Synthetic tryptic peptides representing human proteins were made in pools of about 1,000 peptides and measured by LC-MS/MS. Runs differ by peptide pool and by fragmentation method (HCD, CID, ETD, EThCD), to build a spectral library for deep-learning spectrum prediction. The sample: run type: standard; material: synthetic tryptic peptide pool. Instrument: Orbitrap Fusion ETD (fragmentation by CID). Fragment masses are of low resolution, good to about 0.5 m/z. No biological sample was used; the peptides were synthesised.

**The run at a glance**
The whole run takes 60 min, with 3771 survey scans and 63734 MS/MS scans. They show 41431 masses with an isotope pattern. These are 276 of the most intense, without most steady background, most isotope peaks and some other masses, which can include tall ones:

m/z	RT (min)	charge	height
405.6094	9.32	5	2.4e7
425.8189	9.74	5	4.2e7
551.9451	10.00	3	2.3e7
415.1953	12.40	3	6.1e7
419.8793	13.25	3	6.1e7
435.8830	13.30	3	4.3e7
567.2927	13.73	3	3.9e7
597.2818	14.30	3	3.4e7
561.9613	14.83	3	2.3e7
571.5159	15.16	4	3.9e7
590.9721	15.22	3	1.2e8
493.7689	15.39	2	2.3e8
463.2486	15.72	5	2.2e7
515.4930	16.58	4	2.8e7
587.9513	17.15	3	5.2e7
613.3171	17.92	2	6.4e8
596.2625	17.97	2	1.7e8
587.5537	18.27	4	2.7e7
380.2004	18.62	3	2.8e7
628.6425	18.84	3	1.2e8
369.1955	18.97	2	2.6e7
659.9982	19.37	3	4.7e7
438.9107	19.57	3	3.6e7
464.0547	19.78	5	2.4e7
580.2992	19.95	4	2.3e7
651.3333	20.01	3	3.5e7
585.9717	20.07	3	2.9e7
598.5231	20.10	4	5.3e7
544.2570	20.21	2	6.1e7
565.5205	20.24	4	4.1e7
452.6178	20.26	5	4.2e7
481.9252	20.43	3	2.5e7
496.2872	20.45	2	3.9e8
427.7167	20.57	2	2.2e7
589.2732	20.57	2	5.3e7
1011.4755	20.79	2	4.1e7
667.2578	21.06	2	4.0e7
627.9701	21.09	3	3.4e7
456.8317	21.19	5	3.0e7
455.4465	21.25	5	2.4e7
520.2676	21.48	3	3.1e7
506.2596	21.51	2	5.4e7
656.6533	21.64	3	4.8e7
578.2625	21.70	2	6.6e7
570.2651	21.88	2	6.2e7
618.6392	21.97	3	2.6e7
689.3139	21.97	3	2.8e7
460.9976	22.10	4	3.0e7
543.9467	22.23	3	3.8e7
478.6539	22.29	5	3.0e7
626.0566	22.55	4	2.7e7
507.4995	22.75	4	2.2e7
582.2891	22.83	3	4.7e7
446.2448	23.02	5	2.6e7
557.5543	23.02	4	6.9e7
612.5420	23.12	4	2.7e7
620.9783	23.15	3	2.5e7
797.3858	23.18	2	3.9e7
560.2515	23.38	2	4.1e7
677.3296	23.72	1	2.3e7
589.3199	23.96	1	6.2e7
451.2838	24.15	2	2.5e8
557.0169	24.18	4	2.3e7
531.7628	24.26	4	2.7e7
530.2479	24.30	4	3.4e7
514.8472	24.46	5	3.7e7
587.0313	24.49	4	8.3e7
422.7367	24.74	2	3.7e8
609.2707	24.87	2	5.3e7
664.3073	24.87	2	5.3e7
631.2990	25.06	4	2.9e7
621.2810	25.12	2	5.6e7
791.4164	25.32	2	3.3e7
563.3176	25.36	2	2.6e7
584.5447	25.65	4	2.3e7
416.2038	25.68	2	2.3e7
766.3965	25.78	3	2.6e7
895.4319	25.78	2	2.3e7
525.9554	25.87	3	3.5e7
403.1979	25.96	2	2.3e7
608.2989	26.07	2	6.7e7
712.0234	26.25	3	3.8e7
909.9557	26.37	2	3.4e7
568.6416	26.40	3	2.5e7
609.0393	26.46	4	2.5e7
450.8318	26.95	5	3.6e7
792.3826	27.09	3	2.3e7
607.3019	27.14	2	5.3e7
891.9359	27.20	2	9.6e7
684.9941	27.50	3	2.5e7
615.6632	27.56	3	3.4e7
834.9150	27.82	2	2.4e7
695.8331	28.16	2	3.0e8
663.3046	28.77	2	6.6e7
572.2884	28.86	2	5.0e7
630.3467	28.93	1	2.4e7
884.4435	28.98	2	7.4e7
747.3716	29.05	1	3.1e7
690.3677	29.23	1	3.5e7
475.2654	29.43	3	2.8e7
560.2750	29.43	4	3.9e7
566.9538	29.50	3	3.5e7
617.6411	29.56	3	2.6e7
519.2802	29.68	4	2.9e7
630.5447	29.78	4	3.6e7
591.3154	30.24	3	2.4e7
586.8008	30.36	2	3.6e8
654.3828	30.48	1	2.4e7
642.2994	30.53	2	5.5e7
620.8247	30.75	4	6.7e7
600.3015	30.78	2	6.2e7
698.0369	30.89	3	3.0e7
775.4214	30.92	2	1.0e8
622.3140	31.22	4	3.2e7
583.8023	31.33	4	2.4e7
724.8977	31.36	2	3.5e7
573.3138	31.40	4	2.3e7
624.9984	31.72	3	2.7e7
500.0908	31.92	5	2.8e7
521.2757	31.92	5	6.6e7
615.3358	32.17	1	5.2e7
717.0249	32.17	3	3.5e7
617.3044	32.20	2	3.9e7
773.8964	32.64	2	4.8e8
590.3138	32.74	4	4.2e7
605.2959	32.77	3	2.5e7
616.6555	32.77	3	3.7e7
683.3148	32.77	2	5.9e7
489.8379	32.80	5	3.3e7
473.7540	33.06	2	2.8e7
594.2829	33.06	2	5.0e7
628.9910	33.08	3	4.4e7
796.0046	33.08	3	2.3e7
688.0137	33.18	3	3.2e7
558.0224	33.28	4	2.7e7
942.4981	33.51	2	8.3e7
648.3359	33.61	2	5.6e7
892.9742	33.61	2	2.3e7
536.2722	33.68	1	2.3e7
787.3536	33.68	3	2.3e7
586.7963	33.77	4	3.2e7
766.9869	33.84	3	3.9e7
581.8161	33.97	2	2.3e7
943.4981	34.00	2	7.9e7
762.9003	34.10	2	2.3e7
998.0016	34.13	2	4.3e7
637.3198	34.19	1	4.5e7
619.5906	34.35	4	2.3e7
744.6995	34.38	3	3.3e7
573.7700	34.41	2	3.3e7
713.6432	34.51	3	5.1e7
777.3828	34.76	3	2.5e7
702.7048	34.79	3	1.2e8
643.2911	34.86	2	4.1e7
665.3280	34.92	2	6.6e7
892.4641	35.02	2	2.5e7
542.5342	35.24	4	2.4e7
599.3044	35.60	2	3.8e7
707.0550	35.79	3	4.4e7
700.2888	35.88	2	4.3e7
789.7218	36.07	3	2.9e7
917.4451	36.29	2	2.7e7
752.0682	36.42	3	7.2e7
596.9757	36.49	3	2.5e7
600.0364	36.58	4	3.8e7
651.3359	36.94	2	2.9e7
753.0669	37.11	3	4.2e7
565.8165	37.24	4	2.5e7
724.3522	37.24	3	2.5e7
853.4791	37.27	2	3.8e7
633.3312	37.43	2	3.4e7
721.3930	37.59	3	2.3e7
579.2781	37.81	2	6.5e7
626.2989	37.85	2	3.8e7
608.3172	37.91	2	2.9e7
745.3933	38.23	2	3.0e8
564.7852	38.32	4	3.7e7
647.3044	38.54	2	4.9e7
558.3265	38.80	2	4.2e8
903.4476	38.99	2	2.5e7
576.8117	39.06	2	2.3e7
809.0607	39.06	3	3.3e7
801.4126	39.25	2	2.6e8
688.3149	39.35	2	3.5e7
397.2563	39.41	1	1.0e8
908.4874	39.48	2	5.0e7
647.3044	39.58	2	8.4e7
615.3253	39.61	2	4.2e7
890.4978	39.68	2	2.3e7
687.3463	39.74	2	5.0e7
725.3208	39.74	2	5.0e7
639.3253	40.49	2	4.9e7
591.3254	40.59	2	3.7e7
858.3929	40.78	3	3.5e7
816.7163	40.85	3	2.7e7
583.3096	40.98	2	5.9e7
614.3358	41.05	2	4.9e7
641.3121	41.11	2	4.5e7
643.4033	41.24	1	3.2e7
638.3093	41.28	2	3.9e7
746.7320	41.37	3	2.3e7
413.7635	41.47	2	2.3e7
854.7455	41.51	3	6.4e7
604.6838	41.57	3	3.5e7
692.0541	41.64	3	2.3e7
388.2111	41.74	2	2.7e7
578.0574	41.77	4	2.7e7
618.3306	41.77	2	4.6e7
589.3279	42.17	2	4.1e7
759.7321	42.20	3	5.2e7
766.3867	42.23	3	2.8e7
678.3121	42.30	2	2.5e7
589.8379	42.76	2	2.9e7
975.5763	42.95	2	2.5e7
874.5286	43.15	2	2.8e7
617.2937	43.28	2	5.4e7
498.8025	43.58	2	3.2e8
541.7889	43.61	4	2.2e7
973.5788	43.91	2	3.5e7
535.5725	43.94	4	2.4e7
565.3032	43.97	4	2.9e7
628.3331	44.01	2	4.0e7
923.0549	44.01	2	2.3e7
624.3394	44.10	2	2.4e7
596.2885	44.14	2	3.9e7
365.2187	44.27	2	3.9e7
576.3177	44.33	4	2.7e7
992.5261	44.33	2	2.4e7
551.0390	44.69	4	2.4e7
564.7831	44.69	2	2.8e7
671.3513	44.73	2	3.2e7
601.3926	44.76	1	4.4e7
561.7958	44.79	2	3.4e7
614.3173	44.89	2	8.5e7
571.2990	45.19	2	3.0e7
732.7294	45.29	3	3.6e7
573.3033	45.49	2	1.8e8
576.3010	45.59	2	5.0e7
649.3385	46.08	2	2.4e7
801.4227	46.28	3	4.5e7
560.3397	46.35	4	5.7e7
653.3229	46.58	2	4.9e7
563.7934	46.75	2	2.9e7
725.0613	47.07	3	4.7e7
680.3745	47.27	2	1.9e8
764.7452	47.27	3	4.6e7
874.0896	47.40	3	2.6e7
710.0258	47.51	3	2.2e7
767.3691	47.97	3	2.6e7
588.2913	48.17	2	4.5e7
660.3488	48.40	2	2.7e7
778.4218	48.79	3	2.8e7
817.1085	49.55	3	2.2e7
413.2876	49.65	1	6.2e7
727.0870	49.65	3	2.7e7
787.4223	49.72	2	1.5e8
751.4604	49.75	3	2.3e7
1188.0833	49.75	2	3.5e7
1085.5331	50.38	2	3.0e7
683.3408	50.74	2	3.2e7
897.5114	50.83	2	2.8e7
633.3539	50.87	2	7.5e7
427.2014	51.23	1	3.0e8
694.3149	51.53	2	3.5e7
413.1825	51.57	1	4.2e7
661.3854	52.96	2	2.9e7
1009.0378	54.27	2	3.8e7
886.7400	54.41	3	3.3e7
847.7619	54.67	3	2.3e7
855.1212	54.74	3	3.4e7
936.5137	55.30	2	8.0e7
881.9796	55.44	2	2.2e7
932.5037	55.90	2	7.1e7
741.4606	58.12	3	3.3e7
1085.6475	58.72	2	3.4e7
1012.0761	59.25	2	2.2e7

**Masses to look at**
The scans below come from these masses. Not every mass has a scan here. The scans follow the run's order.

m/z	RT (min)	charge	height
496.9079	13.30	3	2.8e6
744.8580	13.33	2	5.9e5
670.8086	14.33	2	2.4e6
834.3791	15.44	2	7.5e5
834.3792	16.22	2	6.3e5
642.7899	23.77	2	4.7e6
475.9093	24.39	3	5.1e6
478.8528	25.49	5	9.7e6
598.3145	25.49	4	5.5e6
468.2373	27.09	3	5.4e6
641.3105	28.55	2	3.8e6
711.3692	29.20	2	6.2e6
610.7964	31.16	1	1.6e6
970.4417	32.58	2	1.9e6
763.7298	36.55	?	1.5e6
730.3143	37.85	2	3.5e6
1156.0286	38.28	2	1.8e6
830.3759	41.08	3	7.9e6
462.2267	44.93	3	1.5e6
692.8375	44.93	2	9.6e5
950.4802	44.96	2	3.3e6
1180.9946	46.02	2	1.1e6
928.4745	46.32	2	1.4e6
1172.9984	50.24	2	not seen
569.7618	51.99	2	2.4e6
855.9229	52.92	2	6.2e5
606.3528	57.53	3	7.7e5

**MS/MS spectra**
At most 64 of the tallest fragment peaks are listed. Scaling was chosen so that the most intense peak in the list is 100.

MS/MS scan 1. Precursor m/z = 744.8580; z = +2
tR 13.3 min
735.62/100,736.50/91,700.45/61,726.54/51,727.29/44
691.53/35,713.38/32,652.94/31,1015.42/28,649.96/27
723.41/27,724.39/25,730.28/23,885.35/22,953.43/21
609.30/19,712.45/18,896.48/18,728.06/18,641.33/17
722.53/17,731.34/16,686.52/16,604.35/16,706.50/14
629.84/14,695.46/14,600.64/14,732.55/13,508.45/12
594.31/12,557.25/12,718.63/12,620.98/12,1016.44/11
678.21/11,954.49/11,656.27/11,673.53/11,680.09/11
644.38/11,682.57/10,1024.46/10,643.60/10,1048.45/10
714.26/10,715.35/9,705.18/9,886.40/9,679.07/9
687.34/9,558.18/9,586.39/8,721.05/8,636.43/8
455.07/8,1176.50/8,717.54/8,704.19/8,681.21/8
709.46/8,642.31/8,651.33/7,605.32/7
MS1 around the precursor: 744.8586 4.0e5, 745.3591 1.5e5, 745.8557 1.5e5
Top hit: LAKQYHPDSGSNTA
ID confidence: 99%
Fragment ions: 586.39 = b5-H2O, 604.35 = b5, 605.32 = b5 isotope, 651.33 = y7, 652.94 = y12^2+, 700.45 = b13^2+, 713.38 = a6, 723.41 = b6-H2O, 735.62 = precursor-H2O^2+, 885.35 = y9, 886.40 = y9 isotope, 953.43 = b8, 954.49 = b8 isotope, 1048.45 = y10, 1176.50 = y11

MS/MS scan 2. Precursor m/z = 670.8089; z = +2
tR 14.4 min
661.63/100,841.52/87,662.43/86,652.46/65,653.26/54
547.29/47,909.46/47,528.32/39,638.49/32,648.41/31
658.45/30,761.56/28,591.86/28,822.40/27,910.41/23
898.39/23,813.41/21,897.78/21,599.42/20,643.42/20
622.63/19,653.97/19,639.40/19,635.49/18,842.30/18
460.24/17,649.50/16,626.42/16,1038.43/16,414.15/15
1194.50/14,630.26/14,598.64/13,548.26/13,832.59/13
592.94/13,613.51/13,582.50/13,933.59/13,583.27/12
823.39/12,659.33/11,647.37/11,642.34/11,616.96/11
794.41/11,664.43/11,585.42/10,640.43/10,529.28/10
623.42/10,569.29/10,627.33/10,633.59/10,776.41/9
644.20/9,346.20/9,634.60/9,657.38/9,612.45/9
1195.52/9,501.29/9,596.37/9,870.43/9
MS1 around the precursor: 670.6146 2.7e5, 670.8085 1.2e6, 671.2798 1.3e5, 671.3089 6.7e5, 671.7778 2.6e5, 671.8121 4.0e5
Top hit: ASGSESFQSNAQK
ID confidence: 99%
Fragment ions: 346.20 = y3, 414.15 = b5-H2O, 460.24 = y4, 501.29 = b6-H2O, 547.29 = y5, 548.26 = y5 isotope, 591.86 = y11^2+, 635.49 = y12^2+, 657.38 = y6-H2O, 661.63 = precursor-H2O^2+, 776.41 = b8-H2O, 794.41 = b8, 822.40 = y7, 823.39 = y7 isotope, 909.46 = y8, 910.41 = y8 isotope, 1038.43 = y9, 1194.50 = b12, 1195.52 = b12 isotope

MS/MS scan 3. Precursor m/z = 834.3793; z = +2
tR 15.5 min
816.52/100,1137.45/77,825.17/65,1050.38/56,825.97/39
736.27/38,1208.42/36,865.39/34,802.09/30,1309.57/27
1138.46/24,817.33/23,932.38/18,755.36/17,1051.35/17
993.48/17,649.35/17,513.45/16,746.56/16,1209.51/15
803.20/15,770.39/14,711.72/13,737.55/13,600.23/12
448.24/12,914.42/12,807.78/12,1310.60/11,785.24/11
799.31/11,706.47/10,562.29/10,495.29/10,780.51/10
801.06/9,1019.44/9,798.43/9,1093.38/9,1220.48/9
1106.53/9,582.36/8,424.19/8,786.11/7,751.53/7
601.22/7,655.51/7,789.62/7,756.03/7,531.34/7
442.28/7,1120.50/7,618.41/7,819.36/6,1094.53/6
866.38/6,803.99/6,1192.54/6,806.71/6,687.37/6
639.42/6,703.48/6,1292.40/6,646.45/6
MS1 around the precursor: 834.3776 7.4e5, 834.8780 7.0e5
Top hit: ASSLTASGQESSNGTDR
ID confidence: 99%
Fragment ions: 424.19 = y8-H2O^2+, 442.28 = b5-H2O, 448.24 = y4, 531.34 = b6, 562.29 = y5, 600.23 = b7-H2O, 618.41 = b7, 649.35 = y6, 655.51 = y13^2+, 711.72 = y14^2+, 736.27 = y7, 755.36 = y15^2+, 785.24 = b9-H2O, 786.11 = b9-H2O isotope, 825.17 = precursor-H2O^2+, 865.39 = y8, 866.38 = y8 isotope, 914.42 = b10-H2O, 932.38 = b10, 993.48 = y9, 1019.44 = b11, 1050.38 = y10, 1051.35 = y10 isotope, 1106.53 = b12, 1120.50 = y11-NH3, 1137.45 = y11, 1138.46 = y11 isotope, 1192.54 = a13, 1208.42 = y12, 1209.51 = y12 isotope, 1220.48 = b13, 1292.40 = y13-NH3, 1309.57 = y13, 1310.60 = y13 isotope

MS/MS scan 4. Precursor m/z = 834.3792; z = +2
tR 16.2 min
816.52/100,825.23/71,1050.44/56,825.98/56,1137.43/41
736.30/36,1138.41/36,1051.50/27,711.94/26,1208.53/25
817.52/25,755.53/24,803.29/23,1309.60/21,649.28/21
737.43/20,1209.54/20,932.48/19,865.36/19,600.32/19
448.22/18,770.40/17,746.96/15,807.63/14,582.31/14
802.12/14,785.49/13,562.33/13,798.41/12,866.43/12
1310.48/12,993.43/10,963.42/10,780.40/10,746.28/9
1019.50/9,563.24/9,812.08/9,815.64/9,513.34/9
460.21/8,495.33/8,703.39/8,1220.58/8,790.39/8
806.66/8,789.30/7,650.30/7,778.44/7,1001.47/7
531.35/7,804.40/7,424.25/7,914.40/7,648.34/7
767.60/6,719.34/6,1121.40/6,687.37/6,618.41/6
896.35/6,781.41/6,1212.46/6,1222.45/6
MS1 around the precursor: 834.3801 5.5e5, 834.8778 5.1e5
Same precursor as scan 3. Shared peaks include scan 3's y8, y9, y10, y11, y12, y13, y14^2+ and y15^2+.
Top hit: ASSLTASGQESSNGTDR
ID confidence: 99%
Fragment ions: 424.25 = y8-H2O^2+, 448.22 = y4, 460.21 = b5, 513.34 = b6-H2O, 531.35 = b6, 562.33 = y5, 600.32 = b7-H2O, 618.41 = b7, 649.28 = y6, 650.30 = y6 isotope, 711.94 = y14^2+, 719.34 = y7-NH3, 736.30 = y7, 737.43 = y7 isotope, 755.53 = y15^2+, 803.29 = b9, 804.40 = b9 isotope, 825.23 = precursor-H2O^2+, 865.36 = y8, 866.43 = y8 isotope, 914.40 = b10-H2O, 932.48 = b10, 993.43 = y9, 1001.47 = b11-H2O, 1019.50 = b11, 1050.44 = y10, 1051.50 = y10 isotope, 1137.43 = y11, 1138.41 = y11 isotope, 1208.53 = y12, 1209.54 = y12 isotope, 1220.58 = b13, 1309.60 = y13, 1310.48 = y13 isotope

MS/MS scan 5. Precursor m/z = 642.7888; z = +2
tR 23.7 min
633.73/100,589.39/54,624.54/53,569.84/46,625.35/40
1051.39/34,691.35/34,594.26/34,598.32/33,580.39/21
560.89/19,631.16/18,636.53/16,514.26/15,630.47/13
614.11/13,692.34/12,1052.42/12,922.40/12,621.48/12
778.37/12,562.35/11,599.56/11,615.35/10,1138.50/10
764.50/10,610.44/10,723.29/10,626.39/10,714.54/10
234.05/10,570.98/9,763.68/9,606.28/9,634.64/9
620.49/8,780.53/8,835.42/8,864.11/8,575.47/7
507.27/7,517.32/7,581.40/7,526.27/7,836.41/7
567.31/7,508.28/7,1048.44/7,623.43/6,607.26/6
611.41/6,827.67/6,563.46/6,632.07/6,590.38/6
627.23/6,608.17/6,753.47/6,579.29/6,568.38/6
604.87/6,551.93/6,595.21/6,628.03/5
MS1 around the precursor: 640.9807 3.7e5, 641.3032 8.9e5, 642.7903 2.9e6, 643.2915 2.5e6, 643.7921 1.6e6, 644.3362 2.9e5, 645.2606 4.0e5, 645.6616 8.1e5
Top hit: HVPDLESGSESGA
ID confidence: 99%
Fragment ions: 234.05 = y3, 507.27 = y6, 526.27 = b10^2+, 562.35 = b5, 569.84 = b11^2+, 594.26 = y7, 595.21 = y7 isotope, 598.32 = b12^2+, 633.73 = precursor-H2O^2+, 691.35 = b6, 692.34 = b6 isotope, 723.29 = y8, 778.37 = b7, 835.42 = b8, 922.40 = b9, 1048.44 = y11, 1051.39 = b10, 1052.42 = b10 isotope, 1138.50 = b11

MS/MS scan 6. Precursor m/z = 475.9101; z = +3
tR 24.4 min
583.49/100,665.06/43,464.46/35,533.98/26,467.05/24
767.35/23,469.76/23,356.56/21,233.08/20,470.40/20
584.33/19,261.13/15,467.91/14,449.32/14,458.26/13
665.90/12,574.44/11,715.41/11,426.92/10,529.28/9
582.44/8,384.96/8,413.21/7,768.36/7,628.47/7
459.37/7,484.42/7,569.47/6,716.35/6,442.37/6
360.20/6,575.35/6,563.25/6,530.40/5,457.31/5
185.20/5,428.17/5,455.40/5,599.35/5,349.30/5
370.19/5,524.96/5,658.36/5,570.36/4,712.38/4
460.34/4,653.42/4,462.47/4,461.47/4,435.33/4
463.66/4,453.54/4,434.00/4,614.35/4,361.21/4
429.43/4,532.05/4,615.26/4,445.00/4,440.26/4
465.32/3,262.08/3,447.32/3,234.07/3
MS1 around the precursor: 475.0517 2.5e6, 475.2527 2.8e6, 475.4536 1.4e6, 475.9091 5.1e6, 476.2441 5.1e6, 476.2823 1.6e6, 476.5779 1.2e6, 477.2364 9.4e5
Top hit: PYVVDHGESGPLR
ID confidence: 99%
Fragment ions: 233.08 = a2, 261.13 = b2, 356.56 = b6^2+ or y10^3+, 360.20 = b3, 426.92 = y8^2+, 442.37 = y4, 449.32 = b8^2+, 529.28 = y5, 533.98 = y10^2+, 574.44 = y11-H2O^2+ or b5, 583.49 = y11^2+, 658.36 = y6, 665.06 = y12^2+, 715.41 = y7, 716.35 = y7 isotope

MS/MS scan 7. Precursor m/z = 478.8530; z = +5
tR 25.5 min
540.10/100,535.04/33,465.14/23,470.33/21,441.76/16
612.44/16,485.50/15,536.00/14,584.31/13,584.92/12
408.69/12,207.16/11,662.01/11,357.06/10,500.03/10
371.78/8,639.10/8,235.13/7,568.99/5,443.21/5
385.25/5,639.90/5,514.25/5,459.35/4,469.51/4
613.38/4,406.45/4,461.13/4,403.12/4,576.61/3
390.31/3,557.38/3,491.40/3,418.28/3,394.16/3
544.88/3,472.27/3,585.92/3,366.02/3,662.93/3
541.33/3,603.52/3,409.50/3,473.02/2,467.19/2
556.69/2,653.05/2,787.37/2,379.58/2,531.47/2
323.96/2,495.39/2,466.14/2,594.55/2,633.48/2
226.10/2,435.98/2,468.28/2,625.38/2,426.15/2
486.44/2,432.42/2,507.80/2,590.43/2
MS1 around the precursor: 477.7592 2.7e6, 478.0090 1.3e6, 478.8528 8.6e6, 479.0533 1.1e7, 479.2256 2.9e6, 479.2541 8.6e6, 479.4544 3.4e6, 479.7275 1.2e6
Top hit: SFLQPHSSNPQVVSAVSHQGKR
ID confidence: 99%
Fragment ions: 207.16 = a2, 235.13 = b2, 441.76 = y8^2+, 465.14 = y13^3+, 470.33 = y4-H2O, 485.50 = y9^2+, 500.03 = b9^2+, 535.04 = y10^2+, 584.31 = y11^2+, 612.44 = b11^2+, 625.38 = y5, 662.01 = b12^2+

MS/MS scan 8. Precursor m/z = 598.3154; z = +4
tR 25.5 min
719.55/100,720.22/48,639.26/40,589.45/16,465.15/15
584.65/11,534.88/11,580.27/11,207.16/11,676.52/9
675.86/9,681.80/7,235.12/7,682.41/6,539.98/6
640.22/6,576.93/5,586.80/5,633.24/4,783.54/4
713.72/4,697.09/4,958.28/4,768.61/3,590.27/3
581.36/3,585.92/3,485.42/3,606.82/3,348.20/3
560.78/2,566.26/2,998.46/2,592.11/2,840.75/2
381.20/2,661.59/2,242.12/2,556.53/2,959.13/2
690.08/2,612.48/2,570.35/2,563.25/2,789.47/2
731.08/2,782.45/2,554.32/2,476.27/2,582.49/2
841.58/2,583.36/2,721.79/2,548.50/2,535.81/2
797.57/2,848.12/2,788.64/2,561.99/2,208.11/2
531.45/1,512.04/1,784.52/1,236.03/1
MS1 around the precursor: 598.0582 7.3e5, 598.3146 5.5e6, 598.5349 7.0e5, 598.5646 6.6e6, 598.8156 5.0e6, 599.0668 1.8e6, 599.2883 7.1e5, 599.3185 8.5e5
The same neutral mass as scan 7, in a different charge state and at about the same time. The peaks in common include scan 7's b2, y9^2+, y10^2+, y11^2+ and y13^3+.
Top hit: SFLQPHSSNPQVVSAVSHQGKR
ID confidence: 99%
Fragment ions: 207.16 = a2, 235.12 = b2, 348.20 = b3, 465.15 = y13^3+, 485.42 = y9^2+, 534.88 = y10^2+, 584.65 = y11^2+, 639.26 = y18^3+, 675.86 = y19-H2O^3+, 697.09 = y13^2+, 719.55 = y20^3+, 958.28 = y18^2+, 998.46 = b9

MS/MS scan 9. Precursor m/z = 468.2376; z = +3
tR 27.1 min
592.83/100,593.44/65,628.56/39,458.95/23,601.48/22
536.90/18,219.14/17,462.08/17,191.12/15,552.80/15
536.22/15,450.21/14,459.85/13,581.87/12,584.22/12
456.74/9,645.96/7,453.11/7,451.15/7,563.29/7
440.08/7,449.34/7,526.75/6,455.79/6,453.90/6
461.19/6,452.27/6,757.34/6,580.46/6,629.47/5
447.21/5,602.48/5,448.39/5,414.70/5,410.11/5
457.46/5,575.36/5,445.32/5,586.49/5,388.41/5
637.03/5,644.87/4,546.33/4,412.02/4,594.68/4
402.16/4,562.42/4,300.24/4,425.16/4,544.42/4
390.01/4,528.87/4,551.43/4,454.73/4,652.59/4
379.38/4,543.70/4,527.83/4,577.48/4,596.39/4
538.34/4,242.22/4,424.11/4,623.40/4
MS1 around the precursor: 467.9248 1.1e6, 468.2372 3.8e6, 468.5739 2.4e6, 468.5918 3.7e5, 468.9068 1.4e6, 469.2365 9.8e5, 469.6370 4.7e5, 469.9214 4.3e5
Top hit: FALNEASGEHSLK
ID confidence: 99%
Fragment ions: 191.12 = a2, 219.14 = b2, 536.22 = y10^2+, 575.36 = b5, 592.83 = y11^2+, 628.56 = y12^2+, 757.34 = y7

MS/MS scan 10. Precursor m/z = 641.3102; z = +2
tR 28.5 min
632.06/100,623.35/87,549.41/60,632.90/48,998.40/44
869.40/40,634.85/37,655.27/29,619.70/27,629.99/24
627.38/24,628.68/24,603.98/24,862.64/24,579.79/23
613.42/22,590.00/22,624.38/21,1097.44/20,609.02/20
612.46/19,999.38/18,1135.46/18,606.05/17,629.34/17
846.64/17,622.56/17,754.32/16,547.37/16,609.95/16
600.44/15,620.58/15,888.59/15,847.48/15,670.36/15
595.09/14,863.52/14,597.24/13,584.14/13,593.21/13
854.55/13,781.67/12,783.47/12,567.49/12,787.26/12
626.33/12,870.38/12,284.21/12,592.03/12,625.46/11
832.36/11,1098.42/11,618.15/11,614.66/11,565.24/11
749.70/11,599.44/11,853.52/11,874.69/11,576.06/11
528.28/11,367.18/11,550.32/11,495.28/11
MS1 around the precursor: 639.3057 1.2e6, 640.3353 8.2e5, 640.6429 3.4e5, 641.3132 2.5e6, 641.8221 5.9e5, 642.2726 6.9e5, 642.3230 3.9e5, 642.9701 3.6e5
Top hit: ALVEDVC[+57.0215]QGYK
ID confidence: 99%
Fragment ions: 284.21 = b3, 367.18 = y3, 495.28 = y4, 528.28 = b5, 549.41 = y9^2+, 627.38 = b6, 632.06 = precursor-H2O^2+, 655.27 = y5, 754.32 = y6, 787.26 = b7, 869.40 = y7, 870.38 = y7 isotope, 998.40 = y8, 999.38 = y8 isotope, 1097.44 = y9, 1098.42 = y9 isotope, 1135.46 = b10

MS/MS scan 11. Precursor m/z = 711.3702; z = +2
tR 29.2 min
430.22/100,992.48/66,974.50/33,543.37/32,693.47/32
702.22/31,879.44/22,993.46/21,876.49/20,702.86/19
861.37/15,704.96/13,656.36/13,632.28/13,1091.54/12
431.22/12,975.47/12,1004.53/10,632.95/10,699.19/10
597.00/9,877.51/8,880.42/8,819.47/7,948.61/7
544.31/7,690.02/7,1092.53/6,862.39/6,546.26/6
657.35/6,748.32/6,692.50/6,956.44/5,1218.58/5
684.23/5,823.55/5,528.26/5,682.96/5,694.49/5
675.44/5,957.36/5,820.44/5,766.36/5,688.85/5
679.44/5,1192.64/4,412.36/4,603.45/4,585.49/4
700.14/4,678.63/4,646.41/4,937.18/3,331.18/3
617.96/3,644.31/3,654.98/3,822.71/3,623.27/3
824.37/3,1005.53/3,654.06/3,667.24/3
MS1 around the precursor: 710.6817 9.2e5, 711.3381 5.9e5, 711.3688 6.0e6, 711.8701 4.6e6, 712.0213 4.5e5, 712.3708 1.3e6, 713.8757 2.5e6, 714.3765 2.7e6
Top hit: SAATSQGYILPEGK
ID confidence: 99%
Fragment ions: 331.18 = b4, 430.22 = y4, 431.22 = y4 isotope, 528.26 = b6-H2O, 543.37 = y5, 544.31 = y5 isotope, 546.26 = b6, 597.00 = y11^2+, 632.28 = y12^2+, 656.36 = y6, 657.35 = y6 isotope, 702.22 = precursor-H2O^2+, 748.32 = b8-H2O, 766.36 = b8, 819.47 = y7, 820.44 = y7 isotope, 861.37 = b9-H2O, 876.49 = y8, 877.51 = y8 isotope, 879.44 = b9, 880.42 = b9 isotope, 974.50 = b10-H2O, 992.48 = b10, 993.46 = b10 isotope, 1004.53 = y9, 1005.53 = y9 isotope, 1091.54 = y10, 1092.53 = y10 isotope, 1192.64 = y11, 1218.58 = b12

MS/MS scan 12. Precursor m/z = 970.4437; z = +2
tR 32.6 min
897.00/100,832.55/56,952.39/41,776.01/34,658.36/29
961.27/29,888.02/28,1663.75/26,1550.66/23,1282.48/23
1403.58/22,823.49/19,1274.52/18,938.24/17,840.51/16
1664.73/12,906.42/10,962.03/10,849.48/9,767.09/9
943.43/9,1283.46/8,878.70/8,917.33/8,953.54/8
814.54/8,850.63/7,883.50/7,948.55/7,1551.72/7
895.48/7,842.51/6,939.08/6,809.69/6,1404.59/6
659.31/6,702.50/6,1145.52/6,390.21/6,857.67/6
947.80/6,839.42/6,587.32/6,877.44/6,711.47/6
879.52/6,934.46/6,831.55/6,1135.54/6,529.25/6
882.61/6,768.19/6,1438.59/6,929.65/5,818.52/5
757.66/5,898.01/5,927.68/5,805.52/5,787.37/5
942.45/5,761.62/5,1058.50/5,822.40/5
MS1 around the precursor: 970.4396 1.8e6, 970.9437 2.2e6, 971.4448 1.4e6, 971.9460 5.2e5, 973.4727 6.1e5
Top hit: LESTARPSESSEEFLEE
ID confidence: 99%
Fragment ions: 390.21 = y3, 658.36 = b6, 659.31 = b6 isotope, 776.01 = b14^2+, 823.49 = b15-H2O^2+, 832.55 = b15^2+, 840.51 = y15-H2O^2+, 842.51 = b8, 849.48 = y15^2+, 888.02 = b16-H2O^2+, 897.00 = b16^2+, 943.43 = a9, 961.27 = precursor-H2O^2+, 1058.50 = b10, 1145.52 = b11, 1274.52 = b12, 1282.48 = y11, 1283.46 = y11 isotope, 1403.58 = b13, 1404.59 = b13 isotope, 1438.59 = y12, 1550.66 = b14, 1551.72 = b14 isotope, 1663.75 = b15, 1664.73 = b15 isotope

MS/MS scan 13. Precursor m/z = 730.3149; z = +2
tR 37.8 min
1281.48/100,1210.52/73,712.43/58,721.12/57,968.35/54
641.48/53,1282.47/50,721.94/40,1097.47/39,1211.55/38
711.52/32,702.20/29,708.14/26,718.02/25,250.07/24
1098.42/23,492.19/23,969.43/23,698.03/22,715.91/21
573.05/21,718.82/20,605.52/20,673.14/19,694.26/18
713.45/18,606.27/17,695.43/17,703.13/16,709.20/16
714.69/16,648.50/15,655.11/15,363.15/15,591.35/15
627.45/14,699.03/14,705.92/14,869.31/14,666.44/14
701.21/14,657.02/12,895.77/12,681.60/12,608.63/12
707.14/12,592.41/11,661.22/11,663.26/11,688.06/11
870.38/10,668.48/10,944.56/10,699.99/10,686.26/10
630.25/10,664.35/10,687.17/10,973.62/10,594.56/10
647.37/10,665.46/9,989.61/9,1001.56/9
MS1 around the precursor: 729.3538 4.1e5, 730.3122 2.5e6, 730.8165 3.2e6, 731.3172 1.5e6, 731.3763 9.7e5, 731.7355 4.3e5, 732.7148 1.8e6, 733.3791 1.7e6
Top hit: YYEHEFVELAC[+57.0215]
ID confidence: 99%
Fragment ions: 250.07 = y2, 363.15 = y3, 492.19 = y4, 591.35 = y5, 641.48 = b10^2+, 694.26 = a5, 721.12 = precursor-H2O^2+, 869.31 = b6, 968.35 = b7, 969.43 = b7 isotope, 1097.47 = b8, 1098.42 = b8 isotope, 1210.52 = b9, 1211.55 = b9 isotope, 1281.48 = b10, 1282.47 = b10 isotope

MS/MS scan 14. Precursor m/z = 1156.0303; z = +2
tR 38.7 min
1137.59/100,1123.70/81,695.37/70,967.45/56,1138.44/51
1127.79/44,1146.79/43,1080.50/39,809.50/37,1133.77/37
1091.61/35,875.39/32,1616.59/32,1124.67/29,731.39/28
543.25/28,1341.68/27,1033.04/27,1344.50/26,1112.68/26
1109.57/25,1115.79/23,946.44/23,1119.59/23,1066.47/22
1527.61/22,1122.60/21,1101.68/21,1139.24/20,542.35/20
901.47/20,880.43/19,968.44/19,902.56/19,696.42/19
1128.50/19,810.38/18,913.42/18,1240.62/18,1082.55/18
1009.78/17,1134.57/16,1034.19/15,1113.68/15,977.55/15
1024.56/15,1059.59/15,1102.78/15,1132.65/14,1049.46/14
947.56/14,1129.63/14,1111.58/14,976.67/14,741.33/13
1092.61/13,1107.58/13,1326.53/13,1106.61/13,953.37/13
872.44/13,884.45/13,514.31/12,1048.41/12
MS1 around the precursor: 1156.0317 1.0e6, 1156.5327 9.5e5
Top hit: VFCNM[+15.9949]ETGETCISANPLNVPR
ID confidence: 90%
Fragment ions: 695.37 = y6, 696.42 = y6 isotope, 809.50 = y7, 810.38 = y7 isotope, 880.43 = y8, 967.45 = y9, 968.44 = y9 isotope, 1033.04 = y19^2+, 1080.50 = y10, 1106.61 = y20^2+, 1128.50 = b10, 1129.63 = b10 isotope, 1146.79 = precursor-H2O^2+, 1326.53 = b12-H2O, 1344.50 = b12, 1616.59 = b15

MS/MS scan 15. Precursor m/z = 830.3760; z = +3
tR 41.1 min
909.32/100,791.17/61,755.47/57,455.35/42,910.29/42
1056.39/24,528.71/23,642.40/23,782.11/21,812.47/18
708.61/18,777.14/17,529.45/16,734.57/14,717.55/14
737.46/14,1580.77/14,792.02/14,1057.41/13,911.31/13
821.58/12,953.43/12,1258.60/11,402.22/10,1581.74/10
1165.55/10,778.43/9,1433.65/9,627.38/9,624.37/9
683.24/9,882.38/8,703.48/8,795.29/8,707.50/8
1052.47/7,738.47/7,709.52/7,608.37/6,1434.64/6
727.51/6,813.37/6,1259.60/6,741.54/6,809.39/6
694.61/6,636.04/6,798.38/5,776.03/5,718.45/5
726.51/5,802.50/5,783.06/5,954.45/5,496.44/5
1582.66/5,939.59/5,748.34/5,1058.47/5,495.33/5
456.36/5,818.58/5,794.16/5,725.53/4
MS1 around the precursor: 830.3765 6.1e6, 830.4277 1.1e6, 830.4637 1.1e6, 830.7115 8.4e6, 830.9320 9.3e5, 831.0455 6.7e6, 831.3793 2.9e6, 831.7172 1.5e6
Top hit: IISEHFLVEDSYFPENM[+15.9949]C[+57.0215]SR
ID confidence: 90%
Fragment ions: 455.35 = y7^2+, 528.71 = y8^2+, 636.04 = b11^2+, 683.24 = y5, 708.61 = b12-H2O^2+, 717.55 = b12^2+, 727.51 = b6, 755.47 = y18^3+, 776.03 = y12^2+, 782.11 = b13-H2O^2+, 791.17 = b13^2+, 795.29 = y6-NH3, 812.47 = y6 or a7, 909.32 = y7, 910.29 = y7 isotope, 939.59 = b8, 1056.39 = y8, 1057.41 = y8 isotope, 1165.55 = b10-H2O, 1433.65 = b12, 1434.64 = b12 isotope, 1580.77 = b13, 1581.74 = b13 isotope

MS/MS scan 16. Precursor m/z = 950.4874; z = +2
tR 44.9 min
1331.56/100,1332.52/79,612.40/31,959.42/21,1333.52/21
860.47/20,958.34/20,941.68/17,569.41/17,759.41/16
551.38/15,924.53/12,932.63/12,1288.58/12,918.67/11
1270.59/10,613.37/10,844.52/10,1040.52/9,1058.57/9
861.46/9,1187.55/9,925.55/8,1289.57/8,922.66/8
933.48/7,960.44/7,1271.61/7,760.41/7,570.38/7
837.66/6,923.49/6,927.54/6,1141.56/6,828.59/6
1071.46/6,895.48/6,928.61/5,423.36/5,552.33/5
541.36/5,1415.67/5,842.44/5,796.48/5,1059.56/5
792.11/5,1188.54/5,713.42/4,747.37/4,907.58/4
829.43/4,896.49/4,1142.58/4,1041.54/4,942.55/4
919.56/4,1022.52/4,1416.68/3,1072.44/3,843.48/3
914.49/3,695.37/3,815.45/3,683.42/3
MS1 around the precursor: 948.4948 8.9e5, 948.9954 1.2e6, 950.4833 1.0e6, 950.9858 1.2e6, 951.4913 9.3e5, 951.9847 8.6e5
Top hit: LLQTLPYLPSC[+57.0215]AVQC[+57.0215]H
ID confidence: 90%
Other candidates: ESEEHFKAIAQRELGR 5%
Fragment ions (best match): 541.36 = a5, 551.38 = b5-H2O, 569.41 = b5, 570.38 = b5 isotope, 924.53 = b8-H2O, 941.68 = precursor-H2O^2+, 958.34 = y8, 1022.52 = b9-NH3, 1071.46 = y9, 1072.44 = y9 isotope, 1331.56 = y11, 1332.52 = y11 isotope

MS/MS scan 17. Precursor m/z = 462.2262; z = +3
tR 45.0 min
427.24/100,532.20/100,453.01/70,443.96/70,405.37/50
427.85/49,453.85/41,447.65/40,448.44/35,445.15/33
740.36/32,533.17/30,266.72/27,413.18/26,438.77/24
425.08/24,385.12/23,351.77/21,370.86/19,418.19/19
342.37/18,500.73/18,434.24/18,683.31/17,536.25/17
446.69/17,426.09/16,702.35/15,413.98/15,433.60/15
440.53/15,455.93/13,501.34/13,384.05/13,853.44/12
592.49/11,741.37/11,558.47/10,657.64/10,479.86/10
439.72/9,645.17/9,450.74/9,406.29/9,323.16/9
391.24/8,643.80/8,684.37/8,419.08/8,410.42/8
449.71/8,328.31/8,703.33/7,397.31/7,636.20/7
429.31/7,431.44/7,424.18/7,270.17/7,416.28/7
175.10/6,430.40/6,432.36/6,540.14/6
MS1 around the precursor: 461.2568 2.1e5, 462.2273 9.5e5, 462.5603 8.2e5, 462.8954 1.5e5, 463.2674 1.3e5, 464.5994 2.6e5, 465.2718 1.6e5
Top hit: THPSIFGIFDGHG
ID confidence: 99%
Fragment ions: 266.72 = y5^2+, 270.17 = y3, 323.16 = y6^2+, 342.37 = b6^2+, 351.77 = y7^2+, 370.86 = b7^2+, 385.12 = y4, 416.28 = y8-H2O^2+, 418.19 = b8-H2O^2+, 425.08 = y8^2+, 427.24 = b8^2+, 500.73 = b9^2+, 532.20 = y5, 533.17 = y5 isotope, 536.25 = b5, 558.47 = b10^2+, 645.17 = y6, 683.31 = b6, 684.37 = b6 isotope, 702.35 = y7, 703.33 = y7 isotope, 740.36 = b7, 741.37 = b7 isotope, 853.44 = b8

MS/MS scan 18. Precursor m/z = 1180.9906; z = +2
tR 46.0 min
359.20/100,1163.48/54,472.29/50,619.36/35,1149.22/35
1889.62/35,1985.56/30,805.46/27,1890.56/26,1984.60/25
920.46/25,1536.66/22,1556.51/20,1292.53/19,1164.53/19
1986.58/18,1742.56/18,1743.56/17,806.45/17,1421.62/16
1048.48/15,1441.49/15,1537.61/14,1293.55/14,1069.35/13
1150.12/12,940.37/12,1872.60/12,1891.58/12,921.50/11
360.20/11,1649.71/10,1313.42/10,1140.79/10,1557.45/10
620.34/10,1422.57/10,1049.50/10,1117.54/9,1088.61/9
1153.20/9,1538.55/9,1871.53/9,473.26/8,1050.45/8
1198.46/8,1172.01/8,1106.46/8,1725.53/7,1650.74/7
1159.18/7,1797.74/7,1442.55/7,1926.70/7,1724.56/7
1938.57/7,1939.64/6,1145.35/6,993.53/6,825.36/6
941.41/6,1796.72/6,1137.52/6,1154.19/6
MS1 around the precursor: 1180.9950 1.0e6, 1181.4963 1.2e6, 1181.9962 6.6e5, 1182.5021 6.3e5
Top hit: C[+57.0215]FQEM[+15.9949]LDEEDQDWFIPSR
ID confidence: 99%
Fragment ions: 359.20 = y3, 360.20 = y3 isotope, 472.29 = y4, 473.26 = y4 isotope, 619.36 = y5, 620.34 = y5 isotope, 805.46 = y6, 806.45 = y6 isotope, 920.46 = y7, 921.50 = y7 isotope, 940.37 = b7, 941.41 = b7 isotope, 1048.48 = y8, 1049.50 = y8 isotope, 1069.35 = b8, 1163.48 = y9, 1164.53 = y9 isotope, 1172.01 = precursor-H2O^2+, 1198.46 = b9, 1292.53 = y10, 1293.55 = y10 isotope, 1313.42 = b10, 1421.62 = y11, 1422.57 = y11 isotope, 1441.49 = b11, 1442.55 = b11 isotope, 1536.66 = y12, 1537.61 = y12 isotope, 1556.51 = b12, 1557.45 = b12 isotope, 1649.71 = y13, 1650.74 = y13 isotope, 1724.56 = b13-H2O, 1742.56 = b13, 1743.56 = b13 isotope, 1796.72 = y14, 1797.74 = y14 isotope, 1872.60 = b14-NH3, 1889.62 = b14, 1890.56 = b14 isotope

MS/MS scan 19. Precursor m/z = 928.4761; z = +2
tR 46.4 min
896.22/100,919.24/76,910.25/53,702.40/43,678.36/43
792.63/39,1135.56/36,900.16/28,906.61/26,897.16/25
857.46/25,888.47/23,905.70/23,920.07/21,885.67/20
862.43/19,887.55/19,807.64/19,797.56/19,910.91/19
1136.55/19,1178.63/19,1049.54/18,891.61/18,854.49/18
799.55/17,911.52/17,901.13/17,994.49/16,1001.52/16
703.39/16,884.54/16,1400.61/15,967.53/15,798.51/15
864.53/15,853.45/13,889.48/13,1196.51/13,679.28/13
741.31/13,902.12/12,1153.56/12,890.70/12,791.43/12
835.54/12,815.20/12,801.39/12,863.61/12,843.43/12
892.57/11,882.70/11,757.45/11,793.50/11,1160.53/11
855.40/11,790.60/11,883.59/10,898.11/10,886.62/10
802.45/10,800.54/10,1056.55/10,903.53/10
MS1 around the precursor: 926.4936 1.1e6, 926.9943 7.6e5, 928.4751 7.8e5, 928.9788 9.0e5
Top hit: IQTIGFFGSNLPDYQR
ID confidence: 99%
Fragment ions: 678.36 = y5, 679.28 = y5 isotope, 757.45 = y13^2+, 791.43 = y6, 864.53 = b8, 888.47 = y7-NH3, 889.48 = y7-NH3 isotope, 919.24 = precursor-H2O^2+, 1049.54 = y9, 1178.63 = b11, 1196.51 = y10, 1400.61 = y12

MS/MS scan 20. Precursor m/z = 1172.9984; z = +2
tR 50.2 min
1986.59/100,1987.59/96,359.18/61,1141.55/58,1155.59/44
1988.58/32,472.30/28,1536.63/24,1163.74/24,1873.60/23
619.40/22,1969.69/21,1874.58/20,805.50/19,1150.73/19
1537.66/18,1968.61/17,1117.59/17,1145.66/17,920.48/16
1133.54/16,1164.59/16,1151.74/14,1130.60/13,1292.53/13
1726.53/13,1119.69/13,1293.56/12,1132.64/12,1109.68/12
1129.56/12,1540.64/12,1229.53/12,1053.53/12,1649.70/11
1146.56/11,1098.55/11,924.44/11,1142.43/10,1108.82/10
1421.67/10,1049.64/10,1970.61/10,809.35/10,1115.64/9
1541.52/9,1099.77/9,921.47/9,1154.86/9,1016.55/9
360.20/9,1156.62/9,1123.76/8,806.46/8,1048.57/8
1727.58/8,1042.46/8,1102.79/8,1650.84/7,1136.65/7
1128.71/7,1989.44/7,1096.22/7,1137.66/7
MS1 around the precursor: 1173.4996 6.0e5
Relative to scan 18, the neutral mass is about 15.98 Da lighter. The peaks in common include that scan's y5, y6, y7, y8, y10, y11, y12 and y13. Shifted by that mass: scan 18's b7 to 924.44, b8 to 1053.53, b12 to 1540.64, b13 to 1726.53, b14 to 1873.60.
Top hit: C[+57.0215]FQEMLDEEDQDWFIPSR
ID confidence: 99%
Fragment ions: 359.18 = y3, 360.20 = y3 isotope, 472.30 = y4, 619.40 = y5, 805.50 = y6, 806.46 = y6 isotope, 809.35 = b6, 920.48 = y7, 921.47 = y7 isotope, 924.44 = b7, 1048.57 = y8, 1053.53 = b8, 1292.53 = y10, 1293.56 = y10 isotope, 1421.67 = y11, 1536.63 = y12, 1537.66 = y12 isotope, 1540.64 = b12, 1541.52 = b12 isotope, 1649.70 = y13, 1650.84 = y13 isotope, 1726.53 = b13, 1727.58 = b13 isotope, 1873.60 = b14, 1874.58 = b14 isotope, 1986.59 = b15, 1987.59 = b15 isotope

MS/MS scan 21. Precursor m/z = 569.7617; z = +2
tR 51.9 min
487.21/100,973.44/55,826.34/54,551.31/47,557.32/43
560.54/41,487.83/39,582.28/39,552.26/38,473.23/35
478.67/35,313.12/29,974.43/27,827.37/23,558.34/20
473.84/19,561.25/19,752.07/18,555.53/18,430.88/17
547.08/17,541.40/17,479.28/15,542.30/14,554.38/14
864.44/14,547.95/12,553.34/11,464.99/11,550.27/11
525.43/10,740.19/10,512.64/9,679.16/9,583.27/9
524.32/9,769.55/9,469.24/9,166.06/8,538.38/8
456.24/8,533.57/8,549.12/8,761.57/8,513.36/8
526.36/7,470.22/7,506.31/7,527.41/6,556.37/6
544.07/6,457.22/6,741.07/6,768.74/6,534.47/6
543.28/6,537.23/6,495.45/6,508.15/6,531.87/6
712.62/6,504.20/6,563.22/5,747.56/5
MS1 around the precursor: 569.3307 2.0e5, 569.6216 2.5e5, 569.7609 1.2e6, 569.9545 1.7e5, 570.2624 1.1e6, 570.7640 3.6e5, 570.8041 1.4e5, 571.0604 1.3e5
Top hit: NC[+57.0215]GHIPFFF
ID confidence: 99%
Fragment ions: 166.06 = y1, 313.12 = y2, 469.24 = b4, 487.21 = b8^2+, 512.64 = y8^2+, 557.32 = y4, 558.34 = y4 isotope, 560.54 = precursor-H2O^2+, 582.28 = b5, 583.27 = b5 isotope, 679.16 = b6, 826.34 = b7, 827.37 = b7 isotope, 864.44 = y7, 973.44 = b8, 974.43 = b8 isotope

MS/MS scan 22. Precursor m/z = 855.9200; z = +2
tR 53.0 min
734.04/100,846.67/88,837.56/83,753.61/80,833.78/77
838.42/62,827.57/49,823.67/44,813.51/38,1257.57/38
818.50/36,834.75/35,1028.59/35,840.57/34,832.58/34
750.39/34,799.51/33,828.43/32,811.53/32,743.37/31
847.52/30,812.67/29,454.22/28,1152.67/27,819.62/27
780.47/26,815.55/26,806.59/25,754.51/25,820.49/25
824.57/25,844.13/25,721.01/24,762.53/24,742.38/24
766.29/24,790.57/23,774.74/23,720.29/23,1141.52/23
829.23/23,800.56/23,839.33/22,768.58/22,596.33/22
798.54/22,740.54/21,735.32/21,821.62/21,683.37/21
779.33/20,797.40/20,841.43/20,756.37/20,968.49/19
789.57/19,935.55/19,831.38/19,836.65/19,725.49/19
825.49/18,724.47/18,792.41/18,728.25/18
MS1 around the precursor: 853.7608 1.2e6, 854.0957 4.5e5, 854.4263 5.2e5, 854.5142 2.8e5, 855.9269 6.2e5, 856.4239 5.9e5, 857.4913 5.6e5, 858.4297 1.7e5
Top hit: DEPLDITALM[+15.9949]AAIQHG
ID confidence: 99%
Fragment ions: 454.22 = y4, 596.33 = y6, 683.37 = b6, 734.04 = y14^2+, 743.37 = y7, 756.37 = a7, 766.29 = b7-H2O, 798.54 = y15^2+, 818.50 = b15^2+, 846.67 = precursor-H2O^2+, 968.49 = b9, 1028.59 = y10, 1141.52 = y11, 1257.57 = b12

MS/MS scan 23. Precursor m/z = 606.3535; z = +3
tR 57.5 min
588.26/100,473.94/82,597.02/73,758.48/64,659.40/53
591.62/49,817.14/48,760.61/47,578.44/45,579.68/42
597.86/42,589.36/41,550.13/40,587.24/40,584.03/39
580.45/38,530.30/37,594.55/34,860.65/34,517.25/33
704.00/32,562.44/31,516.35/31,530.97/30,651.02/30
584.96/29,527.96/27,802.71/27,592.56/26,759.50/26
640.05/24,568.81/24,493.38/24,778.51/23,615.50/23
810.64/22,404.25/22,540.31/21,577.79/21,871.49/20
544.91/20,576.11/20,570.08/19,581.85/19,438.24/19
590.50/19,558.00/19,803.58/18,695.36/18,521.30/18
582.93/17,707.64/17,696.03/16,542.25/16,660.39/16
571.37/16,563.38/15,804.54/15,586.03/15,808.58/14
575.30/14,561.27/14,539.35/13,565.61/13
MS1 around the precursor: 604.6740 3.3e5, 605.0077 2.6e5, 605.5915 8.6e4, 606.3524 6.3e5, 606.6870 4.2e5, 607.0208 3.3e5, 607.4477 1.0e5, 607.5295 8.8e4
Top hit: not identified

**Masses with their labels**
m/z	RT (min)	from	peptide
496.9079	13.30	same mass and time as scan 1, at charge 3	LAKQYHPDSGSNTA
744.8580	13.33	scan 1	LAKQYHPDSGSNTA
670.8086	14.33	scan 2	ASGSESFQSNAQK
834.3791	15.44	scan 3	ASSLTASGQESSNGTDR
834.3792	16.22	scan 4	ASSLTASGQESSNGTDR
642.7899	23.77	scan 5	HVPDLESGSESGA
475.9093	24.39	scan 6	PYVVDHGESGPLR
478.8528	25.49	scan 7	SFLQPHSSNPQVVSAVSHQGKR
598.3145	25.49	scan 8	SFLQPHSSNPQVVSAVSHQGKR
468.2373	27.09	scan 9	FALNEASGEHSLK
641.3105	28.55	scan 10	ALVEDVC[+57.0215]QGYK
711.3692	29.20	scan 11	SAATSQGYILPEGK
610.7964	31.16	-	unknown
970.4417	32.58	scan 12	LESTARPSESSEEFLEE
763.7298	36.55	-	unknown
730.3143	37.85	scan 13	YYEHEFVELAC[+57.0215]
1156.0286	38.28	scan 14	VFCNM[+15.9949]ETGETCISANPLNVPR
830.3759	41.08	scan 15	IISEHFLVEDSYFPENM[+15.9949]C[+57.0215]SR
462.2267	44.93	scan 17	THPSIFGIFDGHG
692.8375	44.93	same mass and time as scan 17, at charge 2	THPSIFGIFDGHG
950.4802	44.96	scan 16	LLQTLPYLPSC[+57.0215]AVQC[+57.0215]H
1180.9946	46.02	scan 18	C[+57.0215]FQEM[+15.9949]LDEEDQDWFIPSR
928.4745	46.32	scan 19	IQTIGFFGSNLPDYQR
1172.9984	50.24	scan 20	C[+57.0215]FQEMLDEEDQDWFIPSR
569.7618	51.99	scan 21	NC[+57.0215]GHIPFFF
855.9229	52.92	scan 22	DEPLDITALM[+15.9949]AAIQHG
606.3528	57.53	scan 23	unknown